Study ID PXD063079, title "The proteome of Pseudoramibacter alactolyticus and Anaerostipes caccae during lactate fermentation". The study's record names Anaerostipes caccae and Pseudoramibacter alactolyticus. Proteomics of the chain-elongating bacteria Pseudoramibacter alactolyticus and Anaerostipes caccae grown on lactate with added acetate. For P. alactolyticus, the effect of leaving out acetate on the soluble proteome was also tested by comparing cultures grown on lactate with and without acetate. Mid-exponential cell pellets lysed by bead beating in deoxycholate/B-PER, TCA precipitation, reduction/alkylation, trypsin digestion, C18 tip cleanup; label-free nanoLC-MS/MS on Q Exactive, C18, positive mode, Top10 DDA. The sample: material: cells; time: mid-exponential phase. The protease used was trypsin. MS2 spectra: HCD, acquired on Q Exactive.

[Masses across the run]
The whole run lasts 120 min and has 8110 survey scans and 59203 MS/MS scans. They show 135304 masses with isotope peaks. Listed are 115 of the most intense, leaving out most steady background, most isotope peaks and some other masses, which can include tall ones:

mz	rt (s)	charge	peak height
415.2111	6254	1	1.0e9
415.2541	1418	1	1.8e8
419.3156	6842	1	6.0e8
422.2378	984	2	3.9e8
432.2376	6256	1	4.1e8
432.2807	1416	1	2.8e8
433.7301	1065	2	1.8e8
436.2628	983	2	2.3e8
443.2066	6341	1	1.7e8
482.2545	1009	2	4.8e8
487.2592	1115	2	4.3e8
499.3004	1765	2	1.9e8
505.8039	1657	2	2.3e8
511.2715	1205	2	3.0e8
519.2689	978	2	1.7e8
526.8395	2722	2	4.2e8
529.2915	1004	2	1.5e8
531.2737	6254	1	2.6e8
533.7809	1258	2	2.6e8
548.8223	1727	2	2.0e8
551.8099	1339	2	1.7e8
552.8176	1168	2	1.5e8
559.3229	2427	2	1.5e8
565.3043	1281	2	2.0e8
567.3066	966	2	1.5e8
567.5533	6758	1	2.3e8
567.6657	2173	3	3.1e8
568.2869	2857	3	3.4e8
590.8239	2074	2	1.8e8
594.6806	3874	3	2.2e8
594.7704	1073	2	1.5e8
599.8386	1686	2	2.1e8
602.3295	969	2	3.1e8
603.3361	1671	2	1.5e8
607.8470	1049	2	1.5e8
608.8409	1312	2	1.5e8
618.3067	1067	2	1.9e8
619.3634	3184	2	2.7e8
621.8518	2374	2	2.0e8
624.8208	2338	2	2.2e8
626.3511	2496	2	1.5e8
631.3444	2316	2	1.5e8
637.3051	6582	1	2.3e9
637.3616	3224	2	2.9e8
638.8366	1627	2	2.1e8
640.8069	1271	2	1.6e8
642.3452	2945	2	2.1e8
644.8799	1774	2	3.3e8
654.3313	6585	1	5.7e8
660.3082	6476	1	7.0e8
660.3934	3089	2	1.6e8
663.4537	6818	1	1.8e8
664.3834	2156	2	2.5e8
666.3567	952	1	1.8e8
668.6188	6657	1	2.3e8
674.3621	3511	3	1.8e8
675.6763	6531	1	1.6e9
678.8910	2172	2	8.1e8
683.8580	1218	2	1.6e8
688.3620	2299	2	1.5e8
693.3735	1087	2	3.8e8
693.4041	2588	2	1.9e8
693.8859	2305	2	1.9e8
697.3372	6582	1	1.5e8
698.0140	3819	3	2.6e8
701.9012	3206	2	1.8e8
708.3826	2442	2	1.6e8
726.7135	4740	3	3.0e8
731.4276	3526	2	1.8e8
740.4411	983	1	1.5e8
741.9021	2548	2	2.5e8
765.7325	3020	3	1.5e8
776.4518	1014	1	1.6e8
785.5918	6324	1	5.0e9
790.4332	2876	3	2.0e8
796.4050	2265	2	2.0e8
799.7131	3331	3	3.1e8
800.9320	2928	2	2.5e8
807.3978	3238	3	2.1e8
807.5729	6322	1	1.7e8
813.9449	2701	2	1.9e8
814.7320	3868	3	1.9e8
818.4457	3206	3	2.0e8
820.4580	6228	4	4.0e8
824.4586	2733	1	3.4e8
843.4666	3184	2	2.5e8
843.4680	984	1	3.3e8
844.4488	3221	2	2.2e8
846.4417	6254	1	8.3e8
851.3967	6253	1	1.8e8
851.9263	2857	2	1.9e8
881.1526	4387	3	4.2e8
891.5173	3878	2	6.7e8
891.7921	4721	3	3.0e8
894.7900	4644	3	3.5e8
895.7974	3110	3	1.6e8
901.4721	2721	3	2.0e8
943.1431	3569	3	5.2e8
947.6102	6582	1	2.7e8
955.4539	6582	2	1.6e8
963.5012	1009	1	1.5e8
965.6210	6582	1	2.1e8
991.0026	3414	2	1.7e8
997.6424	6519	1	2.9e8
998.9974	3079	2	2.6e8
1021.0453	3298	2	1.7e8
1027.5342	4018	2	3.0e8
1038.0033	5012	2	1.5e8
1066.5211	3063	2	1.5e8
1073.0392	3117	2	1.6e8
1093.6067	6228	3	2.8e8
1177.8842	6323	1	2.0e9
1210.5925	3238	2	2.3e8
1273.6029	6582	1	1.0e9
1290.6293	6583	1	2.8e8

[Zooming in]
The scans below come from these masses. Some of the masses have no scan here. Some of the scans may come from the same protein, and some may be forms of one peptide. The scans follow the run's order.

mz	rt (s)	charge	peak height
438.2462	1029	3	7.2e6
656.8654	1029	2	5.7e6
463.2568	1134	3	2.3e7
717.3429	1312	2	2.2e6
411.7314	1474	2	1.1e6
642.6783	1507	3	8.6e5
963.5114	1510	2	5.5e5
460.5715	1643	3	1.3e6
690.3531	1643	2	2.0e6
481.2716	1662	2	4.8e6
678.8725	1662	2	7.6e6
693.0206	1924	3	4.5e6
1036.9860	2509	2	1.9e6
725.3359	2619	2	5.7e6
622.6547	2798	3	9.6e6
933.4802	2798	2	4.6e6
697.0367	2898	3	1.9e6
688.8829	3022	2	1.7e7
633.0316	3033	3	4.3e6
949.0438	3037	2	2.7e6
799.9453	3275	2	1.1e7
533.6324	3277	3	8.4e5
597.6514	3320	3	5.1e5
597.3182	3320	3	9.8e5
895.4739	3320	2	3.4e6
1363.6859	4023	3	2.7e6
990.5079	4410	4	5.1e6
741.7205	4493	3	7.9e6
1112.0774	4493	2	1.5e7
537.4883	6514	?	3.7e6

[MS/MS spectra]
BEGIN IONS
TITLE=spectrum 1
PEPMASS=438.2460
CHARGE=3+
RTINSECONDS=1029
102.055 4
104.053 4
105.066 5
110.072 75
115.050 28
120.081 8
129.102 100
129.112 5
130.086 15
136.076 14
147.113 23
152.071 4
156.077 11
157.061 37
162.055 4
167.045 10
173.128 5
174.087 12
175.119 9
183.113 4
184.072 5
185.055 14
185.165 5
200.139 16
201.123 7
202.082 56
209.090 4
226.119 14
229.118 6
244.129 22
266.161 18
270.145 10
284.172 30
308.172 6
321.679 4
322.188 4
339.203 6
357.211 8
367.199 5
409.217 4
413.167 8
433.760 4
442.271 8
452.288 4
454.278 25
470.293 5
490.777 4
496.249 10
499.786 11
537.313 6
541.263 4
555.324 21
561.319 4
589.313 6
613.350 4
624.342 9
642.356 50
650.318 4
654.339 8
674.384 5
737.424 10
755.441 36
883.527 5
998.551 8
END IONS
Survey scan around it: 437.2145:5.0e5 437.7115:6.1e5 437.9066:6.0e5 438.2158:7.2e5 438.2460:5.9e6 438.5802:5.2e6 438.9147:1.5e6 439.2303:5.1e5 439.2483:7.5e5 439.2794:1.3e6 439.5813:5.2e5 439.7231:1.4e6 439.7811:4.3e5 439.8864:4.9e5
Peptide: SNIDKLSTGLHK, probability 0.99
Protein: Elongation factor G (fusA, E6MJ20)
Annotated peaks: 110.072 -> H immonium | 129.102 -> y1-H2O | 130.086 -> y1-NH3 | 147.113 -> y1 | 173.128 -> int. LS-CO | 174.087 -> a2 | 183.113 -> int. LS-H2O | 184.072 -> b2-H2O | 185.055 -> b2-NH3 | 201.123 -> int. LS | 202.082 -> b2 | 229.118 -> int. ID | 244.129 -> int. DK | 266.161 -> y2-H2O | 284.172 -> y2 | 308.172 -> int. GLH | 321.679 -> y6^2 | 357.211 -> int. IDK | 409.217 -> int. TGLH | 413.167 -> b4-NH3 | 433.760 -> y8-NH3^2 | 442.271 -> y8^2 | 454.278 -> y4 | 490.777 -> y9-H2O^2 | 499.786 -> y9^2 | 537.313 -> y5-H2O | 541.263 -> b5-NH3 | 555.324 -> y5 | 613.350 -> y11^2 | 624.342 -> y6-H2O | 642.356 -> y6 | 654.339 -> b6-NH3 | 737.424 -> y7-H2O | 755.441 -> y7 | 883.527 -> y8 | 998.551 -> y9

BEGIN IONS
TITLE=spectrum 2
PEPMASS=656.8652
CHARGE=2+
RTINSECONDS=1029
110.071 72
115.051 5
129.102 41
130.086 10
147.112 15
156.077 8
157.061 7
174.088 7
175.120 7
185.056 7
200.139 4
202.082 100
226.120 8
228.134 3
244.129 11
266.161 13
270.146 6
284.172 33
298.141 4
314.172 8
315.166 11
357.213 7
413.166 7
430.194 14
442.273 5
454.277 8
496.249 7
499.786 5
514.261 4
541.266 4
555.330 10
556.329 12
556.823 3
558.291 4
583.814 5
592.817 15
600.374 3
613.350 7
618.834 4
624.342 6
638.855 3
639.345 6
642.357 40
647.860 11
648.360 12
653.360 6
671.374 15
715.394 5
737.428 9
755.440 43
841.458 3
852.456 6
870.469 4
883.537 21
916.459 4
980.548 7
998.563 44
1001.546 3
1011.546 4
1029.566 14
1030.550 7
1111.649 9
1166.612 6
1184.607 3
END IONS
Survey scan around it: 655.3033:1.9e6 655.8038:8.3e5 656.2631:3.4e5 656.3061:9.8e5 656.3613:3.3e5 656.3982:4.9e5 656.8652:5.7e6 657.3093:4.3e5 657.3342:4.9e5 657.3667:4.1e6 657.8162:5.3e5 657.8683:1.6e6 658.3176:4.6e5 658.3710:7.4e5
Same neutral mass as scan 1, at another charge and at about the same time. Recurring here: scan 1's y5, y6, y7, y8, y8^2, y9, y9^2 and y11^2.
Peptide: SNIDKLSTGLHK, probability 0.99
Protein: Elongation factor G (fusA, E6MJ20)
Annotated peaks: 110.071 -> H immonium | 129.102 -> y1-H2O | 130.086 -> y1-NH3 | 147.112 -> y1 | 174.088 -> a2 | 185.056 -> b2-NH3 | 200.139 -> int. NI-CO | 202.082 -> b2 | 228.134 -> int. NI | 244.129 -> int. DK | 266.161 -> y2-H2O | 284.172 -> y2 | 298.141 -> b3-NH3 | 315.166 -> b3 | 357.213 -> int. IDK | 413.166 -> b4-NH3 | 430.194 -> b4 | 442.273 -> y8^2 | 454.277 -> y4 | 499.786 -> y9^2 | 541.266 -> b5-NH3 | 555.330 -> y5 | 556.329 -> y10^2 | 558.291 -> b5 | 583.814 -> b11^2 | 613.350 -> y11^2 | 624.342 -> y6-H2O | 642.357 -> y6 | 647.860 -> parent-H2O^2 | 648.360 -> parent-NH3^2 | 653.360 -> b6-H2O | 671.374 -> b6 | 737.428 -> y7-H2O | 755.440 -> y7 | 883.537 -> y8 | 980.548 -> y9-H2O | 998.563 -> y9 | 1011.546 -> b10-H2O | 1029.566 -> b10 | 1111.649 -> y10 | 1166.612 -> b11

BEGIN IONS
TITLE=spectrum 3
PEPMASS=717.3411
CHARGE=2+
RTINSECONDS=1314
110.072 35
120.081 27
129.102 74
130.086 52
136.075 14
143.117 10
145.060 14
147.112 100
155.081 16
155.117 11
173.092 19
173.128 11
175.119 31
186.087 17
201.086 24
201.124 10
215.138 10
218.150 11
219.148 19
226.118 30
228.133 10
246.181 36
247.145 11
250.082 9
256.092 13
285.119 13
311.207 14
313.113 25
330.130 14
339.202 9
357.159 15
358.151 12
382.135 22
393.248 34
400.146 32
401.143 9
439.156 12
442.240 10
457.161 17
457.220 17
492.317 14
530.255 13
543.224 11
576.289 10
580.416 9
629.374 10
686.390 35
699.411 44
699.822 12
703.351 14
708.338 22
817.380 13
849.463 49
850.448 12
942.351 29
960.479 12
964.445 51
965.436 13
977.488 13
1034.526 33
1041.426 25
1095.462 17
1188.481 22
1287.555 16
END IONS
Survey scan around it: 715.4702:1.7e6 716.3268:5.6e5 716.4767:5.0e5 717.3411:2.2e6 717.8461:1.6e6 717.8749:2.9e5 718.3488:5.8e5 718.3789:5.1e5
Peptide: [Gln->pyro-Glu]-QSGGSGQYGHVFVK, probability 0.90
Protein: Elongation factor G (fusA, E6MJ20)
Annotated peaks: 110.072 -> H immonium | 120.081 -> F immonium | 129.102 -> y1-H2O | 130.086 -> y1-NH3 | 136.075 -> Y immonium | 145.060 -> int. SG | 147.112 -> y1 | 186.087 -> int. GQ | 219.148 -> int. VF-CO | 246.181 -> y2 | 247.145 -> int. VF | 256.092 -> b3 | 285.119 -> a4 | 313.113 -> b4 | 358.151 -> int. YGH | 382.135 -> b5-H2O | 393.248 -> y3 | 400.146 -> b5 | 439.156 -> b6-H2O | 457.161 -> b6 | 457.220 -> int. YGHV | 492.317 -> y4 | 629.374 -> y5 | 686.390 -> y6 | 708.338 -> parent-H2O^2 | 849.463 -> y7 | 960.479 -> y8-NH3 | 1034.526 -> y9 | 1041.426 -> b11 | 1287.555 -> b13

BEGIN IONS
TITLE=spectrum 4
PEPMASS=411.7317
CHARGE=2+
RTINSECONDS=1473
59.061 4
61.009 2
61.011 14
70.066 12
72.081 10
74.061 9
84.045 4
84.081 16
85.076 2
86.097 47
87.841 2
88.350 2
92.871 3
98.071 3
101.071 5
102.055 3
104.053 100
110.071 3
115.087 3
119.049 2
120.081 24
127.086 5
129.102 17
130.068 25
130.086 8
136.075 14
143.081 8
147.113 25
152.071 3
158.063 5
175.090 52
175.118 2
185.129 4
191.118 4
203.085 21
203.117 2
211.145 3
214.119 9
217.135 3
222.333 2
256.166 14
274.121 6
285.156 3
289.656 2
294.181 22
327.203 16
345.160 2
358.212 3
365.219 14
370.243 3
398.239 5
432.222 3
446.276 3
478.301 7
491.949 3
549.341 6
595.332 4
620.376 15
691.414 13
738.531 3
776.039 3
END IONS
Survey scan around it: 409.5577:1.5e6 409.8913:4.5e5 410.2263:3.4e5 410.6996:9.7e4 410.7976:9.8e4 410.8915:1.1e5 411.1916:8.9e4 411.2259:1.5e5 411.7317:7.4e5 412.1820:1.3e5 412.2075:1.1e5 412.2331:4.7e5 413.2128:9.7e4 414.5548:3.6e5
Peptide: MAAALAFK, probability 0.99
Protein: Elongation factor G (fusA, E6MJ20)
Annotated peaks: 84.081 -> K-NH3 immonium | 86.097 -> L/I immonium | 104.053 -> M immonium | 115.087 -> int. AA-CO | 120.081 -> F immonium | 129.102 -> y1-H2O | 130.086 -> y1-NH3 | 143.081 -> int. AA | 147.113 -> y1 | 175.090 -> a2 | 185.129 -> int. AL | 203.085 -> b2 | 214.119 -> int. AAA | 256.166 -> int. AAL | 274.121 -> b3 | 294.181 -> y2 | 327.203 -> int. AAAL | 345.160 -> b4 | 365.219 -> y3 | 478.301 -> y4 | 549.341 -> y5 | 620.376 -> y6 | 691.414 -> y7

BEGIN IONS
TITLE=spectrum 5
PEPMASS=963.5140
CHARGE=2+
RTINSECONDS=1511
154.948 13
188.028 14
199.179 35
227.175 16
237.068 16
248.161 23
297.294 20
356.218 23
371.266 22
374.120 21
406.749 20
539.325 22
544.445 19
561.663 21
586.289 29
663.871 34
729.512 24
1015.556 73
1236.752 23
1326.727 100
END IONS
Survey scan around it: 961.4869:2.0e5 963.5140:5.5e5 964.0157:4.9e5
Peptide: LIEEDPTIAVTRNPETK, probability 0.90
Protein: Elongation factor G (fusA, E6MJ20)
Annotated peaks: 199.179 -> a2 | 227.175 -> b2 | 248.161 -> y2 | 356.218 -> b3 | 374.120 -> int. EED | 663.871 -> y12^2 | 1015.556 -> y9 | 1326.727 -> y12

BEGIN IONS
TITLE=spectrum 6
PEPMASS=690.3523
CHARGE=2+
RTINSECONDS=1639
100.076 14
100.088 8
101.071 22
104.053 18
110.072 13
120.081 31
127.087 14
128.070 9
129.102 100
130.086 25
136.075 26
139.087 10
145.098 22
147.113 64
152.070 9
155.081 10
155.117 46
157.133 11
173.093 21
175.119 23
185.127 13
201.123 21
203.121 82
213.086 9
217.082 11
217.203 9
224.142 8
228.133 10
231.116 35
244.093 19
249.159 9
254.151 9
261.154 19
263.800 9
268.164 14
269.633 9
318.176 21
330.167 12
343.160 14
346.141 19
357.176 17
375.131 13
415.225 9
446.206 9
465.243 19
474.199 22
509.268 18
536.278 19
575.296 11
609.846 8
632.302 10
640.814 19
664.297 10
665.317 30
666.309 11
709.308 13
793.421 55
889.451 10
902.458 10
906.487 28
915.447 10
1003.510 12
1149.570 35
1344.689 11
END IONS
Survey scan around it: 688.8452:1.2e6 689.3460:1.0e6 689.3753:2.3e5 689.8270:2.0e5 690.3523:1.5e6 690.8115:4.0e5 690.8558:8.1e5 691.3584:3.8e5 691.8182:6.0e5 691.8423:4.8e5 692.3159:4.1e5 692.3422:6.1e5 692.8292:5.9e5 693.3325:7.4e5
Peptide: VMDQLKEAFGNK, probability 0.99
Protein: Elongation factor G (fusA, E6MJ20)
Annotated peaks: 101.071 -> Q immonium | 104.053 -> M immonium | 120.081 -> F immonium | 129.102 -> y1-H2O | 130.086 -> y1-NH3 | 147.113 -> y1 | 203.121 -> a2 | 231.116 -> b2 | 244.093 -> int. DQ | 261.154 -> y2 | 318.176 -> y3 | 346.141 -> b3 | 357.176 -> int. DQL | 375.131 -> int. MDQ | 446.206 -> a4 | 465.243 -> y4 | 474.199 -> b4 | 509.268 -> y9-NH3^2 | 536.278 -> y5 | 575.296 -> y10^2 | 632.302 -> y11-NH3^2 | 640.814 -> y11^2 | 665.317 -> y6 | 793.421 -> y7 | 906.487 -> y8 | 915.447 -> b8 | 1149.570 -> y10

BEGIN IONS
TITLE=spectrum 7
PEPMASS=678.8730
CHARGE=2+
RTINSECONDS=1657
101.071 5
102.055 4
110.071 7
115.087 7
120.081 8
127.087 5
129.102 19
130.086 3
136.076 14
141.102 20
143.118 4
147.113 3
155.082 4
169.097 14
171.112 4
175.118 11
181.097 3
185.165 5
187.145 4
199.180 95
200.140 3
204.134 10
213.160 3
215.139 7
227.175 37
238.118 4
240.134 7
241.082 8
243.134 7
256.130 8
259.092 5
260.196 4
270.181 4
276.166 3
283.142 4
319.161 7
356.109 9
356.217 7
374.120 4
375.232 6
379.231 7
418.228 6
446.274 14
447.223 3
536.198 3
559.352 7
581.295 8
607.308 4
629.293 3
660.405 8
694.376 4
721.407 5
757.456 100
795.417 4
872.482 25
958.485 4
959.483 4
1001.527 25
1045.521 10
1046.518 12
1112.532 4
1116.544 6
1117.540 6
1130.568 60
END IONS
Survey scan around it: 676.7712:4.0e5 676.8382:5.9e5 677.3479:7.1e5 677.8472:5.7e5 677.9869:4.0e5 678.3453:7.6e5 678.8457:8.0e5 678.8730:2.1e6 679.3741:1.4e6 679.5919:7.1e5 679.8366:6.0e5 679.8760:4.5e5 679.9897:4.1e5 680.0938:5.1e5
Compared with scan 5, this peptide measures about 569.28 Da lighter. Recurring here: that scan's b2 and b3. Moved by the same mass, divided by the ion's charge: scan 5's y9 to 446.274 (y4 here), y12 to 757.456 (y7 here), y12^2 to 379.231 (y7^2 here).
Peptide: LIEEDPTIAVTR, probability 0.99
Protein: Elongation factor G (fusA, E6MJ20)
Annotated peaks: 102.055 -> E immonium | 143.118 -> int. AV-CO | 171.112 -> int. AV | 175.118 -> y1 | 187.145 -> int. TI-CO | 199.180 -> a2 | 215.139 -> int. TI | 227.175 -> b2 | 241.082 -> int. EE-H2O | 243.134 -> int. IE | 259.092 -> int. EE | 276.166 -> y2 | 356.109 -> int. EED-H2O | 356.217 -> b3 | 374.120 -> int. EED | 375.232 -> y3 | 379.231 -> y7^2 | 446.274 -> y4 | 559.352 -> y5 | 660.405 -> y6 | 757.456 -> y7 | 872.482 -> y8 | 1001.527 -> y9 | 1130.568 -> y10

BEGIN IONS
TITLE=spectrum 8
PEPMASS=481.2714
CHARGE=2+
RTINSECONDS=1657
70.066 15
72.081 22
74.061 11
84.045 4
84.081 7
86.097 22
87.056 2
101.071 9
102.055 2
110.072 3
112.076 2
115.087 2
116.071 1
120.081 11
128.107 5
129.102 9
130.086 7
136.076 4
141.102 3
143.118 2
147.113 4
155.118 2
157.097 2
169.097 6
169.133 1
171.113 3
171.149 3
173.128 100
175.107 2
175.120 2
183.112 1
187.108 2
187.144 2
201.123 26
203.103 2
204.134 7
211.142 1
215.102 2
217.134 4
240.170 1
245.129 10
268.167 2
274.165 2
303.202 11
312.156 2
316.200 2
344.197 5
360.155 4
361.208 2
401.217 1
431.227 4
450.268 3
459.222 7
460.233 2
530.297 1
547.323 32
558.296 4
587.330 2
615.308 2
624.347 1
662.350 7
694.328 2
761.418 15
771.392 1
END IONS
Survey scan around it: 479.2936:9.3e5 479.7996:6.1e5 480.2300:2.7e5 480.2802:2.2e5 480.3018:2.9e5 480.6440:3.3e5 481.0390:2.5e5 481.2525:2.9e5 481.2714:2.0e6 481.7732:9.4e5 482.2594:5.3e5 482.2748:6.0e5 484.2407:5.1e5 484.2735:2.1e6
Peptide: TVVDPFVGK, probability 0.99
Protein: Elongation factor G (fusA, E6MJ20)
Annotated peaks: 70.066 -> P immonium | 72.081 -> V immonium | 74.061 -> a1 | 84.081 -> K-NH3 immonium | 120.081 -> F immonium | 129.102 -> y1-H2O | 130.086 -> y1-NH3 | 147.113 -> y1 | 157.097 -> int. VG | 173.128 -> a2 | 183.112 -> b2-H2O | 187.108 -> y2-NH3 | 201.123 -> b2 | 204.134 -> y2 | 215.102 -> int. VD | 217.134 -> int. PF-CO | 245.129 -> int. PF | 274.165 -> y5^2 | 303.202 -> y3 | 312.156 -> int. VDP | 344.197 -> int. PFV | 360.155 -> int. DPF | 401.217 -> int. PFVG | 450.268 -> y4 | 459.222 -> int. VDPF | 530.297 -> y5-NH3 | 547.323 -> y5 | 662.350 -> y6 | 761.418 -> y7

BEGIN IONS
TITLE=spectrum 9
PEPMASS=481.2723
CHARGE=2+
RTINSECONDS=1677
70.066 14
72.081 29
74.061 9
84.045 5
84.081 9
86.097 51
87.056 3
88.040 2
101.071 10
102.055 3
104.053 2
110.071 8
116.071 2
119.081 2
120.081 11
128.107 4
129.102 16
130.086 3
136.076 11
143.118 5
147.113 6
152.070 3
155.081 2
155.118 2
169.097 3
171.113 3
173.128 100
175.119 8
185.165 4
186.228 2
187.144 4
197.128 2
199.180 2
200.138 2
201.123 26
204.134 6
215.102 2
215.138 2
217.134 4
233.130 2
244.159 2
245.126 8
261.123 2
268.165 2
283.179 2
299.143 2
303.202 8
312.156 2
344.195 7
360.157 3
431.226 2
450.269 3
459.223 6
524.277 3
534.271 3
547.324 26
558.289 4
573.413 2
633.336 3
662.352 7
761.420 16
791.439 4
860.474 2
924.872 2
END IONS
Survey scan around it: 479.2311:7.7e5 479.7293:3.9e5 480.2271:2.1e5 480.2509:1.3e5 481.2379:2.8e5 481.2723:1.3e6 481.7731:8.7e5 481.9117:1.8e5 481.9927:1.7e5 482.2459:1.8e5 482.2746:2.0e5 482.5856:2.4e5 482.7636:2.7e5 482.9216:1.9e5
Same precursor as scan 8 and at about the same time. Shared peaks include that scan's b2, y1, y2, y3, y4, y5, y6 and y7.
Peptide: TVVDPFVGK, probability 0.99
Protein: Elongation factor G (fusA, E6MJ20)
Annotated peaks: 70.066 -> P immonium | 72.081 -> V immonium | 74.061 -> a1 | 84.081 -> K-NH3 immonium | 88.040 -> D immonium | 120.081 -> F immonium | 129.102 -> y1-H2O | 130.086 -> y1-NH3 | 147.113 -> y1 | 173.128 -> a2 | 201.123 -> b2 | 204.134 -> y2 | 215.102 -> int. VD | 217.134 -> int. PF-CO | 245.126 -> int. PF | 303.202 -> y3 | 312.156 -> int. VDP | 344.195 -> int. PFV | 360.157 -> int. DPF | 450.269 -> y4 | 459.223 -> int. VDPF | 547.324 -> y5 | 662.352 -> y6 | 761.420 -> y7

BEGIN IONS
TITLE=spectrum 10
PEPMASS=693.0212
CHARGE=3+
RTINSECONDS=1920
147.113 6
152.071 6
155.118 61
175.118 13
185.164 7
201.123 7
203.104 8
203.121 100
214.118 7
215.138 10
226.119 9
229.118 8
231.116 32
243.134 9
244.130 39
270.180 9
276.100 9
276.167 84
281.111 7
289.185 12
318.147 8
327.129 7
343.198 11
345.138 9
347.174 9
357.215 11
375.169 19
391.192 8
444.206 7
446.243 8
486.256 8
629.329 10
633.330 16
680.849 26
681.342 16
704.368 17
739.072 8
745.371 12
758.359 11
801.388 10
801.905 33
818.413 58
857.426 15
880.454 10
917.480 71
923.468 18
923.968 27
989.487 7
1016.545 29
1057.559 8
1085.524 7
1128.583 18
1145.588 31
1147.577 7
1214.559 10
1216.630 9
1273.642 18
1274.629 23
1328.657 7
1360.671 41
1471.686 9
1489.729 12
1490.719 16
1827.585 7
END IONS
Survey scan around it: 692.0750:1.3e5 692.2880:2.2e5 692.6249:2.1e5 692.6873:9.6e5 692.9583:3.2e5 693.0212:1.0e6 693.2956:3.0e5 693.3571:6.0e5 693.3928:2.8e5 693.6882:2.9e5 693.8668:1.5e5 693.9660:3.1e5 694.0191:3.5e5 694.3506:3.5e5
Peptide: VMSGVLESGAEVVNANKDTR isolated at M+1, probability 0.99
Protein: Elongation factor G (fusA, E6MJ20)
Annotated peaks: 175.118 -> y1 | 201.123 -> int. EV-CO | 203.121 -> a2 | 214.118 -> int. VN | 215.138 -> int. LE-CO | 229.118 -> int. EV | 231.116 -> b2 | 243.134 -> int. LE | 244.130 -> int. KD | 270.180 -> int. GVL | 276.100 -> int. MSG | 276.167 -> y2 | 318.147 -> b3 | 345.138 -> int. ESGA | 347.174 -> a4 | 357.215 -> int. SGVL | 375.169 -> b4 | 391.192 -> y3 | 633.330 -> y5 | 680.849 -> y13^2 | 704.368 -> y6 | 745.371 -> y14^2 | 801.388 -> y7-NH3 | 801.905 -> y15^2 | 818.413 -> y7 | 917.480 -> y8 | 923.468 -> y18^2 | 923.968 -> y18^2 13C | 1016.545 -> y9 | 1145.588 -> y10 | 1216.630 -> y11 | 1273.642 -> y12 | 1360.671 -> y13 | 1489.729 -> y14

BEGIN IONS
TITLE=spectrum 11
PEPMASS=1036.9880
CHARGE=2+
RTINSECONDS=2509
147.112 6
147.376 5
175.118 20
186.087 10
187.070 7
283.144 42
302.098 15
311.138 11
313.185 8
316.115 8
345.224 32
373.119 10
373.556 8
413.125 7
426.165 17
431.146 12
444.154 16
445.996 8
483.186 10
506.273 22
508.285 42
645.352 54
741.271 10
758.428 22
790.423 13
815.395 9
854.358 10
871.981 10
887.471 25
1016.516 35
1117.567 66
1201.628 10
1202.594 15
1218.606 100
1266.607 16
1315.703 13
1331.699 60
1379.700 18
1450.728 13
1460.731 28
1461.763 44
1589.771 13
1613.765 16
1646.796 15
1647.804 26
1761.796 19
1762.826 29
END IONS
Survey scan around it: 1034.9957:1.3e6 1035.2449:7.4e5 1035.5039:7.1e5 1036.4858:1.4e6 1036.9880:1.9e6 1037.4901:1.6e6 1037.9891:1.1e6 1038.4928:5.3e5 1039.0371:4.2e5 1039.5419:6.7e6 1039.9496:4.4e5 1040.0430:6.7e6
Peptide: YFDGEELTTEEIHYGLR isolated at M+1, probability 0.99
Protein: Elongation factor G (fusA, E6MJ20)
Annotated peaks: 175.118 -> y1 | 187.070 -> int. GE | 283.144 -> a2 | 302.098 -> int. DGE | 311.138 -> b2 | 316.115 -> int. GEE | 345.224 -> y3 | 426.165 -> b3 | 483.186 -> b4 | 508.285 -> y4 | 645.352 -> y5 | 741.271 -> b6 | 758.428 -> y6 | 815.395 -> y14-NH3^2 | 854.358 -> b7 | 887.471 -> y7 | 1016.516 -> y8 | 1117.567 -> y9 | 1218.606 -> y10 | 1331.699 -> y11 | 1460.731 -> y12 | 1589.771 -> y13 | 1646.796 -> y14 | 1647.804 -> y14 13C

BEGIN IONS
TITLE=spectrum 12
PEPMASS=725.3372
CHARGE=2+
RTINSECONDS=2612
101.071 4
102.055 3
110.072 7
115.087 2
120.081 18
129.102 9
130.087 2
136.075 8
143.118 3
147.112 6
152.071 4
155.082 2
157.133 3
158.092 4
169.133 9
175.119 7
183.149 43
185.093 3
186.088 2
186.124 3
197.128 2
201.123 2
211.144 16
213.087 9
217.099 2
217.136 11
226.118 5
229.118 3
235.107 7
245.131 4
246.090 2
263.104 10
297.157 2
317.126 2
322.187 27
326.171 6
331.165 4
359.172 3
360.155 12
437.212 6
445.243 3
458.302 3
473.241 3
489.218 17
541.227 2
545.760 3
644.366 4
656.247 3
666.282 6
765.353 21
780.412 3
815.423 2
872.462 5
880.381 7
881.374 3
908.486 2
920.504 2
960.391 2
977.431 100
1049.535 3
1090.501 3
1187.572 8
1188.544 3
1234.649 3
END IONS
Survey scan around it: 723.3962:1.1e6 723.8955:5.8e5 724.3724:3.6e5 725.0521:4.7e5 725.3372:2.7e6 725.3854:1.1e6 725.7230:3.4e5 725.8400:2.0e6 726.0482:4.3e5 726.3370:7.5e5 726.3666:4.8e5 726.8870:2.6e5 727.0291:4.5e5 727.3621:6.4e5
Peptide: FDPLPDVNDDFR, probability 0.99
Protein: Elongation factor G (fusA, E6MJ20)
Annotated peaks: 120.081 -> F immonium | 158.092 -> y1-NH3 | 175.119 -> y1 | 183.149 -> int. PL-CO | 185.093 -> int. DP-CO | 211.144 -> int. PL | 213.087 -> int. DP | 235.107 -> a2 | 263.104 -> b2 | 322.187 -> y2 | 326.171 -> int. DPL | 360.155 -> b3 | 437.212 -> y3 | 445.243 -> a4 | 473.241 -> b4 | 489.218 -> y8^2 | 541.227 -> int. PDVND | 545.760 -> y9^2 | 656.247 -> int. PDVNDD | 666.282 -> y5 | 765.353 -> y6 | 880.381 -> y7 | 960.391 -> y8-NH3 | 977.431 -> y8 | 1090.501 -> y9 | 1187.572 -> y10

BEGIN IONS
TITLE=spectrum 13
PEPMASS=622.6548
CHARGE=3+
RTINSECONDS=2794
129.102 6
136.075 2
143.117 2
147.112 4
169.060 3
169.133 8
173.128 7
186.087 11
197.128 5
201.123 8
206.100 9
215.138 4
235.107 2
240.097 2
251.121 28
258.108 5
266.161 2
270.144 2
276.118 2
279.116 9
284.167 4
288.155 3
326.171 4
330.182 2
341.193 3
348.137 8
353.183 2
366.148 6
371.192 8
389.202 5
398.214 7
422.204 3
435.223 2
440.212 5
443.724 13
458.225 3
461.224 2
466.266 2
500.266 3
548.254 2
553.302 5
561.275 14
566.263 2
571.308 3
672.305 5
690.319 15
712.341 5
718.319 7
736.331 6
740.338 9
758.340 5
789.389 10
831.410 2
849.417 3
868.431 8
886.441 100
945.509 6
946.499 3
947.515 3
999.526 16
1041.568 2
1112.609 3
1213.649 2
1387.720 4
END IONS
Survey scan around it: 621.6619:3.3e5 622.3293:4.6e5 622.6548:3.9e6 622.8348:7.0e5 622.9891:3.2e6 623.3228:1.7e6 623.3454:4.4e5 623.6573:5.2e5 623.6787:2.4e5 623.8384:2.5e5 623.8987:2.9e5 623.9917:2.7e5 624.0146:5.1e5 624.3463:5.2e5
Peptide: MFSISSTIIPVEYGGHK, probability 0.99
Protein: Elongation factor G (fusA, E6MJ20)
Annotated peaks: 129.102 -> y1-H2O | 136.075 -> Y immonium | 147.112 -> y1 | 169.133 -> int. PV-CO | 173.128 -> int. SI-CO | 197.128 -> int. PV | 201.123 -> int. SI | 215.138 -> int. TI | 235.107 -> int. FS | 251.121 -> a2 | 258.108 -> int. SST-H2O | 266.161 -> y2-H2O | 270.144 -> int. SIS-H2O | 276.118 -> int. SST | 279.116 -> b2 | 288.155 -> int. SIS | 326.171 -> int. PVE | 341.193 -> y3 | 348.137 -> b3-H2O | 366.148 -> b3 | 389.202 -> int. ISST | 398.214 -> y4 | 435.223 -> int. FSIS | 443.724 -> y8^2 | 461.224 -> b4-H2O | 500.266 -> y9^2 | 548.254 -> b5-H2O | 561.275 -> y5 | 566.263 -> b5 | 672.305 -> y6-H2O | 690.319 -> y6 | 736.331 -> b7-H2O | 789.389 -> y7 | 849.417 -> b8-H2O | 868.431 -> y8-H2O | 886.441 -> y8 | 999.526 -> y9 | 1112.609 -> y10 | 1213.649 -> y11 | 1387.720 -> y13

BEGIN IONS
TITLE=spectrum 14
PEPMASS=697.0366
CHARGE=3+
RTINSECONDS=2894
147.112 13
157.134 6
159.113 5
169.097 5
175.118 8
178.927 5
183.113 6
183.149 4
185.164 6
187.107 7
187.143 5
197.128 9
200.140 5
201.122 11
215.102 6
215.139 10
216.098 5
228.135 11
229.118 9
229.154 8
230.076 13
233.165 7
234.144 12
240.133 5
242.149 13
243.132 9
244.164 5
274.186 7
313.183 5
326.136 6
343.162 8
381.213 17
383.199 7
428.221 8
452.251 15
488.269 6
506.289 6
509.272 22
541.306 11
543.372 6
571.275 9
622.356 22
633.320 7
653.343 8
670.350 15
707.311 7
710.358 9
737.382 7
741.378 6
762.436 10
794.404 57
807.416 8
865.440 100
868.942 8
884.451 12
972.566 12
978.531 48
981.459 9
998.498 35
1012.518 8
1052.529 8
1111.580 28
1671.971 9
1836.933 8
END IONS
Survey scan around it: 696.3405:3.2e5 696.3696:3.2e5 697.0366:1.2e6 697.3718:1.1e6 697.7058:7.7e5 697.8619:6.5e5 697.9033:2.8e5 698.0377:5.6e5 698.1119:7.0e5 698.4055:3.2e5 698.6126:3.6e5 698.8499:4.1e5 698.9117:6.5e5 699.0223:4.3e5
Peptide: GNKQIEVDNLIAGDIGAFSK, probability 0.99
Protein: Elongation factor G (fusA, E6MJ20)
Annotated peaks: 147.112 -> y1 | 187.107 -> int. VD-CO | 200.140 -> int. NL-CO | 201.122 -> int. EV-CO | 215.102 -> int. VD | 215.139 -> int. IE-CO | 228.135 -> int. NL | 229.118 -> int. EV | 230.076 -> int. DN | 234.144 -> y2 | 242.149 -> int. QI | 243.132 -> int. IE | 343.162 -> int. DNL | 381.213 -> y3 | 428.221 -> b4 | 452.251 -> y4 | 509.272 -> y5 | 541.306 -> b5 | 622.356 -> y6 | 670.350 -> b6 | 737.382 -> y7 | 794.404 -> y8 | 865.440 -> y9 | 884.451 -> b8 | 978.531 -> y10 | 981.459 -> b9-NH3 | 998.498 -> b9 | 1111.580 -> b10

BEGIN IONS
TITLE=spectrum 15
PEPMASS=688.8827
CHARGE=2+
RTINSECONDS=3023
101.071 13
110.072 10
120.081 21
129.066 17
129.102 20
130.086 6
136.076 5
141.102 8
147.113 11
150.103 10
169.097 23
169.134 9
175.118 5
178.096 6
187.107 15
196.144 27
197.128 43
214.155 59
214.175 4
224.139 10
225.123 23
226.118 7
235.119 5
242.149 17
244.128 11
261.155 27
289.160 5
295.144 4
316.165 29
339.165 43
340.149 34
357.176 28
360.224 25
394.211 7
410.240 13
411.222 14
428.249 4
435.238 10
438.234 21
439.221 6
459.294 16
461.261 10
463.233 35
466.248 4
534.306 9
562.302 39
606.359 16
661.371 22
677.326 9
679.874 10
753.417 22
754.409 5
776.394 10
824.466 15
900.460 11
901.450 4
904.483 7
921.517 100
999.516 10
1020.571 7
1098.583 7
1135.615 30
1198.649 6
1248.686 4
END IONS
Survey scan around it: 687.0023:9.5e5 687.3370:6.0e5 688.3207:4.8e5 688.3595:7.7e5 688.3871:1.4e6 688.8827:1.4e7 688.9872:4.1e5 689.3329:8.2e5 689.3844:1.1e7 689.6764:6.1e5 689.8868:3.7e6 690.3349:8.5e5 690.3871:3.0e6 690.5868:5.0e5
Peptide: QIDVPAFFVVNK, probability 0.99
Protein: Elongation factor G (fusA, E6MJ20)
Annotated peaks: 101.071 -> a1 | 120.081 -> F immonium | 129.102 -> y1-H2O | 130.086 -> y1-NH3 | 141.102 -> int. PA-CO | 147.113 -> y1 | 169.097 -> int. PA | 169.134 -> int. VP-CO | 197.128 -> int. VP | 214.155 -> a2 | 224.139 -> b2-H2O | 225.123 -> b2-NH3 | 242.149 -> b2 | 244.128 -> y2-NH3 | 261.155 -> y2 | 295.144 -> int. FF | 316.165 -> int. PAF | 339.165 -> b3-H2O | 340.149 -> b3-NH3 | 357.176 -> b3 | 360.224 -> y3 | 394.211 -> int. FFV | 438.234 -> b4-H2O | 439.221 -> b4-NH3 | 459.294 -> y4 | 461.261 -> y8^2 | 463.233 -> int. PAFF | 562.302 -> int. PAFFV | 606.359 -> y5 | 661.371 -> int. PAFFVV | 679.874 -> parent-H2O^2 | 824.466 -> y7 | 900.460 -> b8-H2O | 901.450 -> b8-NH3 | 904.483 -> y8-NH3 | 921.517 -> y8 | 999.516 -> b9-H2O | 1098.583 -> b10-H2O | 1135.615 -> y10 | 1248.686 -> y11

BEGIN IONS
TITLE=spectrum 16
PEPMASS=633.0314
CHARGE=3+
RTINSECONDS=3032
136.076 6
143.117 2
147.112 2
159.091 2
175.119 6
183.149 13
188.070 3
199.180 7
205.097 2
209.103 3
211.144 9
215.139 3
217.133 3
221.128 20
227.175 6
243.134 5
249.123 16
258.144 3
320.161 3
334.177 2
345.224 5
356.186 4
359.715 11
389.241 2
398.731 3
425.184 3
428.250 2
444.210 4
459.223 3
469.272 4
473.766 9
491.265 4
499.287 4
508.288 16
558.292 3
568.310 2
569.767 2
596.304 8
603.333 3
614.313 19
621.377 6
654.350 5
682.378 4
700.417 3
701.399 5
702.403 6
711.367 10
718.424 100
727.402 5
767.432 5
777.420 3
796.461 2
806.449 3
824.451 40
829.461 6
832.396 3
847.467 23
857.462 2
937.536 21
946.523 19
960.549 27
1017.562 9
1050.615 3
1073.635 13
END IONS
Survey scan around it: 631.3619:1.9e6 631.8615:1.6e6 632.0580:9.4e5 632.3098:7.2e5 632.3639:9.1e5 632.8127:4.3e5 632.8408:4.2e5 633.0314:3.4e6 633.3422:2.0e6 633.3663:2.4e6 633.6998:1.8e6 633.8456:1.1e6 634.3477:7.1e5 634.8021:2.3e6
Peptide: GLKEADPILLEPIYGLR, probability 0.99
Protein: Elongation factor G (fusA, E6MJ20)
Annotated peaks: 136.076 -> Y immonium | 143.117 -> a2 | 175.119 -> y1 | 183.149 -> int. PI-CO | 199.180 -> int. IL-CO | 211.144 -> int. PI | 215.139 -> int. LE-CO | 227.175 -> int. IL | 243.134 -> int. LE | 258.144 -> int. KE | 334.177 -> int. IYG | 345.224 -> y3 | 356.186 -> b7^2 | 359.715 -> y6^2 | 428.250 -> b4 | 444.210 -> int. KEAD | 469.272 -> b9^2 | 491.265 -> y4-NH3 | 499.287 -> b5 | 508.288 -> y4 | 596.304 -> b6-H2O | 614.313 -> b6 | 621.377 -> y5 | 701.399 -> y6-NH3 | 711.367 -> b7 | 718.424 -> y6 | 796.461 -> a8 | 824.451 -> b8 | 829.461 -> y7-H2O | 847.467 -> y7 | 937.536 -> b9 | 960.549 -> y8 | 1050.615 -> b10 | 1073.635 -> y9

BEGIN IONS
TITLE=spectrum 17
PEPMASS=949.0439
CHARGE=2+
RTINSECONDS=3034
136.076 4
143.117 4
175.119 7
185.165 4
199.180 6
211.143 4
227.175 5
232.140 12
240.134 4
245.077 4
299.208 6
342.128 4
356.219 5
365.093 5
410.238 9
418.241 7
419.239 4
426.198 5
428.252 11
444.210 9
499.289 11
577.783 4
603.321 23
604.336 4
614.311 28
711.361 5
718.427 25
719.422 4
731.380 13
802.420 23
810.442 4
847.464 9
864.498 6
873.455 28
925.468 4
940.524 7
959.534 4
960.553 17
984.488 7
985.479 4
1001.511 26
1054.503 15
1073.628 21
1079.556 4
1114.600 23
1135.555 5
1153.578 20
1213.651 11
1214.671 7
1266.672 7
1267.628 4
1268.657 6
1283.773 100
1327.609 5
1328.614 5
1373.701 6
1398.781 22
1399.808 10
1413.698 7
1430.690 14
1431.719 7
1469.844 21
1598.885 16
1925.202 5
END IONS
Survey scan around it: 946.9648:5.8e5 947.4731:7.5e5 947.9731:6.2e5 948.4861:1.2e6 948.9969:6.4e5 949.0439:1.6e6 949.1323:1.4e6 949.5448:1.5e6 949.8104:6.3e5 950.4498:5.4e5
The same neutral mass as scan 16, at another charge and at about the same time. The peaks in common include scan 16's b5, b6, b7, y1, y6, y7, y8 and y9.
Peptide: GLKEADPILLEPIYGLR, probability 0.99
Protein: Elongation factor G (fusA, E6MJ20)
Annotated peaks: 136.076 -> Y immonium | 143.117 -> a2 | 175.119 -> y1 | 199.180 -> int. IL-CO | 211.143 -> int. PI | 227.175 -> int. IL | 299.208 -> b3 | 356.219 -> int. LLE | 410.238 -> b4-H2O | 428.252 -> b4 | 444.210 -> int. KEAD | 499.289 -> b5 | 604.336 -> y5-NH3 | 614.311 -> b6 | 711.361 -> b7 | 718.427 -> y6 | 847.464 -> y7 | 940.524 -> parent-NH3^2 | 960.553 -> y8 | 1073.628 -> y9 | 1283.773 -> y11 | 1398.781 -> y12 | 1469.844 -> y13 | 1598.885 -> y14

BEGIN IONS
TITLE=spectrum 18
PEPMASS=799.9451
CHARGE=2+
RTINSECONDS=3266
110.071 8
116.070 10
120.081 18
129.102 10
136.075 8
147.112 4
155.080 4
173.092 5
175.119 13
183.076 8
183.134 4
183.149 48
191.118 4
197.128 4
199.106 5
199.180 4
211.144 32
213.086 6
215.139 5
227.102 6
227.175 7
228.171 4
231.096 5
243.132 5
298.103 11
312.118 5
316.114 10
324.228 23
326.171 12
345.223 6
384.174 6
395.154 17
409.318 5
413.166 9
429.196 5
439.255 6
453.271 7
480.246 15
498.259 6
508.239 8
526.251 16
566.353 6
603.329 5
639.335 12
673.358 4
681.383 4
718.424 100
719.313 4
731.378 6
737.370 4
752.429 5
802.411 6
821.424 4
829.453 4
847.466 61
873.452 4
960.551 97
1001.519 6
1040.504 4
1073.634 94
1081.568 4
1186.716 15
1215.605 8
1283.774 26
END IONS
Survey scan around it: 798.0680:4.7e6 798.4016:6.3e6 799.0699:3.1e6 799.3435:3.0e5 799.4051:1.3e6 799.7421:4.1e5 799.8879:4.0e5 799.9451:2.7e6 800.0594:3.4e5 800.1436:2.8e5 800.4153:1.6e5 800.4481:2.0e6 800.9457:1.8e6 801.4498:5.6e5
Relative to scan 16, this peptide measures about 298.20 Da lighter. Shared peaks include that scan's y1, y3, y6, y7, y8 and y9. Shifted by that mass: scan 16's b6 to 316.114 (b3 here), b7 to 413.166 (b4 here), b8 to 526.251 (b5 here), b9 to 639.335 (b6 here).
Peptide: EADPILLEPIYGLR, probability 0.99
Protein: Elongation factor G (fusA, E6MJ20)
Annotated peaks: 136.075 -> Y immonium | 173.092 -> a2 | 175.119 -> y1 | 183.076 -> b2-H2O | 183.149 -> int. PI-CO | 199.106 -> int. EP-CO | 199.180 -> int. IL-CO | 211.144 -> int. PI | 213.086 -> int. DP | 215.139 -> int. LE-CO | 227.102 -> int. EP | 227.175 -> int. IL | 243.132 -> int. LE | 298.103 -> b3-H2O | 316.114 -> b3 | 324.228 -> int. PIL | 326.171 -> int. DPI | 345.223 -> y3 | 395.154 -> b4-H2O | 413.166 -> b4 | 439.255 -> int. DPIL | 453.271 -> int. LLEP | 498.259 -> a5 | 508.239 -> b5-H2O | 526.251 -> b5 | 566.353 -> int. PILLE | 639.335 -> b6 | 718.424 -> y6 | 829.453 -> y7-H2O | 847.466 -> y7 | 960.551 -> y8 | 1073.634 -> y9 | 1186.716 -> y10 | 1283.774 -> y11

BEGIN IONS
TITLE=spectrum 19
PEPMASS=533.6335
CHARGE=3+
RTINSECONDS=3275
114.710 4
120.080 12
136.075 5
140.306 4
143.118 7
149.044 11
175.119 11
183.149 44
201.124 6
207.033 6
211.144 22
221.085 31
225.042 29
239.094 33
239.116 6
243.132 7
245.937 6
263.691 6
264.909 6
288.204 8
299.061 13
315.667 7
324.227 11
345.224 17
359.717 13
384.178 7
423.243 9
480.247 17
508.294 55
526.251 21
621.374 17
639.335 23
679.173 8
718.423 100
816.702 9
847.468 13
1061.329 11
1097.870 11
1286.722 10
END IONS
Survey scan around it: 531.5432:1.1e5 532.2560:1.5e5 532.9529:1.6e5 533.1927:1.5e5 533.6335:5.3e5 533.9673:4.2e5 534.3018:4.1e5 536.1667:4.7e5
Same neutral mass as scan 18, in a different charge state and at about the same time. The peaks in common include that scan's b5, b6, y1, y3, y6 and y7.
Peptide: EADPILLEPIYGLR, probability 0.99
Protein: Elongation factor G (fusA, E6MJ20)
Annotated peaks: 136.075 -> Y immonium | 175.119 -> y1 | 183.149 -> int. PI-CO | 211.144 -> int. PI | 243.132 -> int. LE | 288.204 -> y2 | 324.227 -> int. PIL | 345.224 -> y3 | 359.717 -> y6^2 | 508.294 -> y4 | 526.251 -> b5 | 621.374 -> y5 | 639.335 -> b6 | 718.423 -> y6 | 847.468 -> y7

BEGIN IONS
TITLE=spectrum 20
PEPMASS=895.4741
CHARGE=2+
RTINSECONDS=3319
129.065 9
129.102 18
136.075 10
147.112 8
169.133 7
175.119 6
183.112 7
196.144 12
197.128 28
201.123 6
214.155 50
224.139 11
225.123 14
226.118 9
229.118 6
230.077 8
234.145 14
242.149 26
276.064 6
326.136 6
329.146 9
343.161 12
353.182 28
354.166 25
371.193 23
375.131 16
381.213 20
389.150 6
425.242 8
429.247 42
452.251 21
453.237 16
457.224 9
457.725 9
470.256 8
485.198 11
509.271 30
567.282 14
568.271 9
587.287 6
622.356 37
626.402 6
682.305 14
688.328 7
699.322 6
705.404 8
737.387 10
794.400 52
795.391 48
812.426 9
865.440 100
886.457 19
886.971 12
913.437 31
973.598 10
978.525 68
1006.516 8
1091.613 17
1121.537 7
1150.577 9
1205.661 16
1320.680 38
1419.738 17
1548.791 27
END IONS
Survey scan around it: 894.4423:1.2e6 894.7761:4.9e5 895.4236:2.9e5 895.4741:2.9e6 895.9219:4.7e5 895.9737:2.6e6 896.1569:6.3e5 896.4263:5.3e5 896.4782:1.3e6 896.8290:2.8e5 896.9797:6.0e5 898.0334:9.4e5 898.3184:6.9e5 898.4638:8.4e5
Compared with scan 14, the neutral mass is about 299.15 Da lighter. Recurring here: scan 14's y3, y4, y5, y6, y7, y8, y9 and y10. Moved by the same mass: that scan's b5 to 242.149 (b2 here), b6 to 371.193 (b3 here), b10 to 812.426 (b7 here).
Peptide: QIEVDNLIAGDIGAFSK, probability 0.99
Protein: Elongation factor G (fusA, E6MJ20)
Annotated peaks: 129.065 -> int. AG | 129.102 -> y1-H2O | 147.112 -> y1 | 201.123 -> int. EV-CO | 214.155 -> a2 | 224.139 -> b2-H2O | 225.123 -> b2-NH3 | 229.118 -> int. EV | 230.077 -> int. DN | 234.145 -> y2 | 242.149 -> b2 | 329.146 -> int. VDN | 343.161 -> int. DNL | 353.182 -> b3-H2O | 354.166 -> b3-NH3 | 371.193 -> b3 | 381.213 -> y3 | 452.251 -> y4 | 453.237 -> b4-NH3 | 470.256 -> b4 | 509.271 -> y5 | 567.282 -> b5-H2O | 622.356 -> y6 | 682.305 -> b6-NH3 | 699.322 -> b6 | 737.387 -> y7 | 794.400 -> y8 | 795.391 -> b7-NH3 | 812.426 -> b7 | 865.440 -> y9 | 886.457 -> parent-H2O^2 | 978.525 -> y10 | 1091.613 -> y11 | 1150.577 -> b11-H2O | 1205.661 -> y12 | 1320.680 -> y13 | 1419.738 -> y14 | 1548.791 -> y15

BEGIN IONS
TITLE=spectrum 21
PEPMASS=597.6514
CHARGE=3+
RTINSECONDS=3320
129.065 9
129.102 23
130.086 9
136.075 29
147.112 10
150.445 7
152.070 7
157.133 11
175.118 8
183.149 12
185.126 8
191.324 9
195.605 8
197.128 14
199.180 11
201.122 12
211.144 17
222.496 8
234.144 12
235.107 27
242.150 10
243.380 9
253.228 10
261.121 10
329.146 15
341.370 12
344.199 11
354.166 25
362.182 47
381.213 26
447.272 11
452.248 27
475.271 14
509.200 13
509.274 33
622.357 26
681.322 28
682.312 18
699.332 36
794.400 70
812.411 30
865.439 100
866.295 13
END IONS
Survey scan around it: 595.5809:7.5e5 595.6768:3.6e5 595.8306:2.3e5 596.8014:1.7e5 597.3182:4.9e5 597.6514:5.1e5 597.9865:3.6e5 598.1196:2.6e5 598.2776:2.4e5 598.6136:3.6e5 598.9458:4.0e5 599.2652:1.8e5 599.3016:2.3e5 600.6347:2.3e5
Peptide: QIEVDNLIAGDIGAFSK isolated at M+1, probability 0.99
Protein: Elongation factor G (fusA, E6MJ20)
Annotated peaks: 129.065 -> int. AG | 129.102 -> y1-H2O | 130.086 -> y1-NH3 | 147.112 -> y1 | 157.133 -> int. IA-CO | 185.126 -> int. IA | 234.144 -> y2 | 235.107 -> int. FS | 242.150 -> b2 | 329.146 -> int. VDN | 354.166 -> b3-NH3 | 381.213 -> y3 | 452.248 -> y4 | 509.274 -> y5 | 622.357 -> y6 | 681.322 -> b6-H2O | 682.312 -> b6-NH3 | 699.332 -> b6 | 794.400 -> y8 | 812.411 -> b7 | 865.439 -> y9

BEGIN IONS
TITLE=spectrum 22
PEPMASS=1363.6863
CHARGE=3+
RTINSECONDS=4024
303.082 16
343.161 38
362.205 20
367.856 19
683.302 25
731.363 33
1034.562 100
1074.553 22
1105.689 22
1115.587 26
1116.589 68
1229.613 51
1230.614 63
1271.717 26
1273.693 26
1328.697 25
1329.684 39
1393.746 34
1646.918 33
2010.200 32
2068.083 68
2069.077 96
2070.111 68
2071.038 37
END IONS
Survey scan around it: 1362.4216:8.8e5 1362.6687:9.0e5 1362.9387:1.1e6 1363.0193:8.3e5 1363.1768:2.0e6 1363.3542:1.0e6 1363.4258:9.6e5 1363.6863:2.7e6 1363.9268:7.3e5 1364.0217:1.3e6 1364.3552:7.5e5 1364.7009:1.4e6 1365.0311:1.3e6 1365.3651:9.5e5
Peptide: LNDVSTGDTLC[Carbamidomethyl]DAANPIVYPPIDFPKPVISMAIEATNK isolated at M+2, probability 0.50 / LNDVSTGDTLC[Carbamidomethyl]DAAN[Deamidated]PIVYPPIDFPKPVISMAIEATNK isolated at M+1, probability 0.10 / other, probability 0.40
Protein: Elongation factor G (fusA, E6MJ20), if the peptide is right
Annotated peaks (first sequence): 343.161 -> b3 | 362.205 -> y3 | 1034.562 -> y19^2 | 1273.693 -> y12 | 2068.083 -> y19 | 2069.077 -> y19 13C

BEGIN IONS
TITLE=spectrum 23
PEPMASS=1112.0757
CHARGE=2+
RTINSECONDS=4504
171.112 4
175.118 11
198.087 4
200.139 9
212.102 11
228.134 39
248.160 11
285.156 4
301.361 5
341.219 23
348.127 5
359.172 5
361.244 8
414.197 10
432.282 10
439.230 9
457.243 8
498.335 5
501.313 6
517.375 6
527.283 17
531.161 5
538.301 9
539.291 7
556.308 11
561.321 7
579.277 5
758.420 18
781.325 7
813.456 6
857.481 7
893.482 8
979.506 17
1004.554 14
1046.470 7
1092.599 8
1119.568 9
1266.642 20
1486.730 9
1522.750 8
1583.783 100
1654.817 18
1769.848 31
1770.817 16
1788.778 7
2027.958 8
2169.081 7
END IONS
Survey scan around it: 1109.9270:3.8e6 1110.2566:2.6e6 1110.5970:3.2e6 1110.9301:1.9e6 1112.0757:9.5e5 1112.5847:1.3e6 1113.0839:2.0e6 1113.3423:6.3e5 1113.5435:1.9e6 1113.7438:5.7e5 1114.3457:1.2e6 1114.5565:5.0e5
Peptide: INLIDAPGYFDFVGEAAAALR, probability 0.99
Protein: Elongation factor G (fusA, E6MJ20)
Annotated peaks: 175.118 -> y1 | 200.139 -> a2 | 228.134 -> b2 | 285.156 -> int. AAAA | 341.219 -> b3 | 501.313 -> y5 | 758.420 -> y8 | 857.481 -> y9 | 1004.554 -> y10 | 1119.568 -> y11 | 1266.642 -> y12 | 1486.730 -> y14 | 1522.750 -> b14 | 1583.783 -> y15 | 1654.817 -> y16 | 1769.848 -> y17

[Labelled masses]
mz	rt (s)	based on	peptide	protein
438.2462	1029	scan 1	SNIDKLSTGLHK	fusA
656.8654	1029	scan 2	SNIDKLSTGLHK	fusA
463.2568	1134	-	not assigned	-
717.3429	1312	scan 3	[Gln->pyro-Glu]-QSGGSGQYGHVFVK	fusA
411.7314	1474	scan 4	MAAALAFK	fusA
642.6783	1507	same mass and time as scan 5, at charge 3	LIEEDPTIAVTRNPETK	fusA
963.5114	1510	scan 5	LIEEDPTIAVTRNPETK	fusA
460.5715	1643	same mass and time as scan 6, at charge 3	VMDQLKEAFGNK	fusA
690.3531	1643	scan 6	VMDQLKEAFGNK	fusA
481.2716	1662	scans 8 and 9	TVVDPFVGK	fusA
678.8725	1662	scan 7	LIEEDPTIAVTR	fusA
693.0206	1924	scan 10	VMSGVLESGAEVVNANKDTR isolated at M+1	fusA
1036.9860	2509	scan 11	YFDGEELTTEEIHYGLR isolated at M+1	fusA
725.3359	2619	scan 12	FDPLPDVNDDFR	fusA
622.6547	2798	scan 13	MFSISSTIIPVEYGGHK	fusA
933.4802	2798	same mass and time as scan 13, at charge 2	MFSISSTIIPVEYGGHK	fusA
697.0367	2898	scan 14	GNKQIEVDNLIAGDIGAFSK	fusA
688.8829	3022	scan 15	QIDVPAFFVVNK	fusA
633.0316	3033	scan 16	GLKEADPILLEPIYGLR	fusA
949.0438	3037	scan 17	GLKEADPILLEPIYGLR	fusA
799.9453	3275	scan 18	EADPILLEPIYGLR	fusA
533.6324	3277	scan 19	EADPILLEPIYGLR	fusA
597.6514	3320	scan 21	QIEVDNLIAGDIGAFSK isolated at M+1	fusA
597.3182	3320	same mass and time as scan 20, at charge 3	QIEVDNLIAGDIGAFSK	fusA
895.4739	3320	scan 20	QIEVDNLIAGDIGAFSK	fusA
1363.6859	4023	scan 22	LNDVSTGDTLC[Carbamidomethyl]DAANPIVYPPIDFPKPVISMAIEATNK isolated at M+2 (uncertain)	fusA, if the peptide is right
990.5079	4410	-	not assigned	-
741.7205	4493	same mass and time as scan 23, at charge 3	INLIDAPGYFDFVGEAAAALR	fusA
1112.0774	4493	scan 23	INLIDAPGYFDFVGEAAAALR	fusA
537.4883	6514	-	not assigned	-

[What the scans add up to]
- Scans 1, 2, 3, 4, 5, 6, 7, 8, 9, 10, 11, 12, 13, 14, 15, 16, 17, 18, 19, 20, 21 and 23: 17 peptides of Elongation factor G (fusA, E6MJ20). These scans cover residues 59-96, 124-135, 146-157, 225-241, 311-319, 325-344, 355-374, 413-441, 494-519, 579-586 and 588-604 of its 704 residues. Scan 22 may belong here too.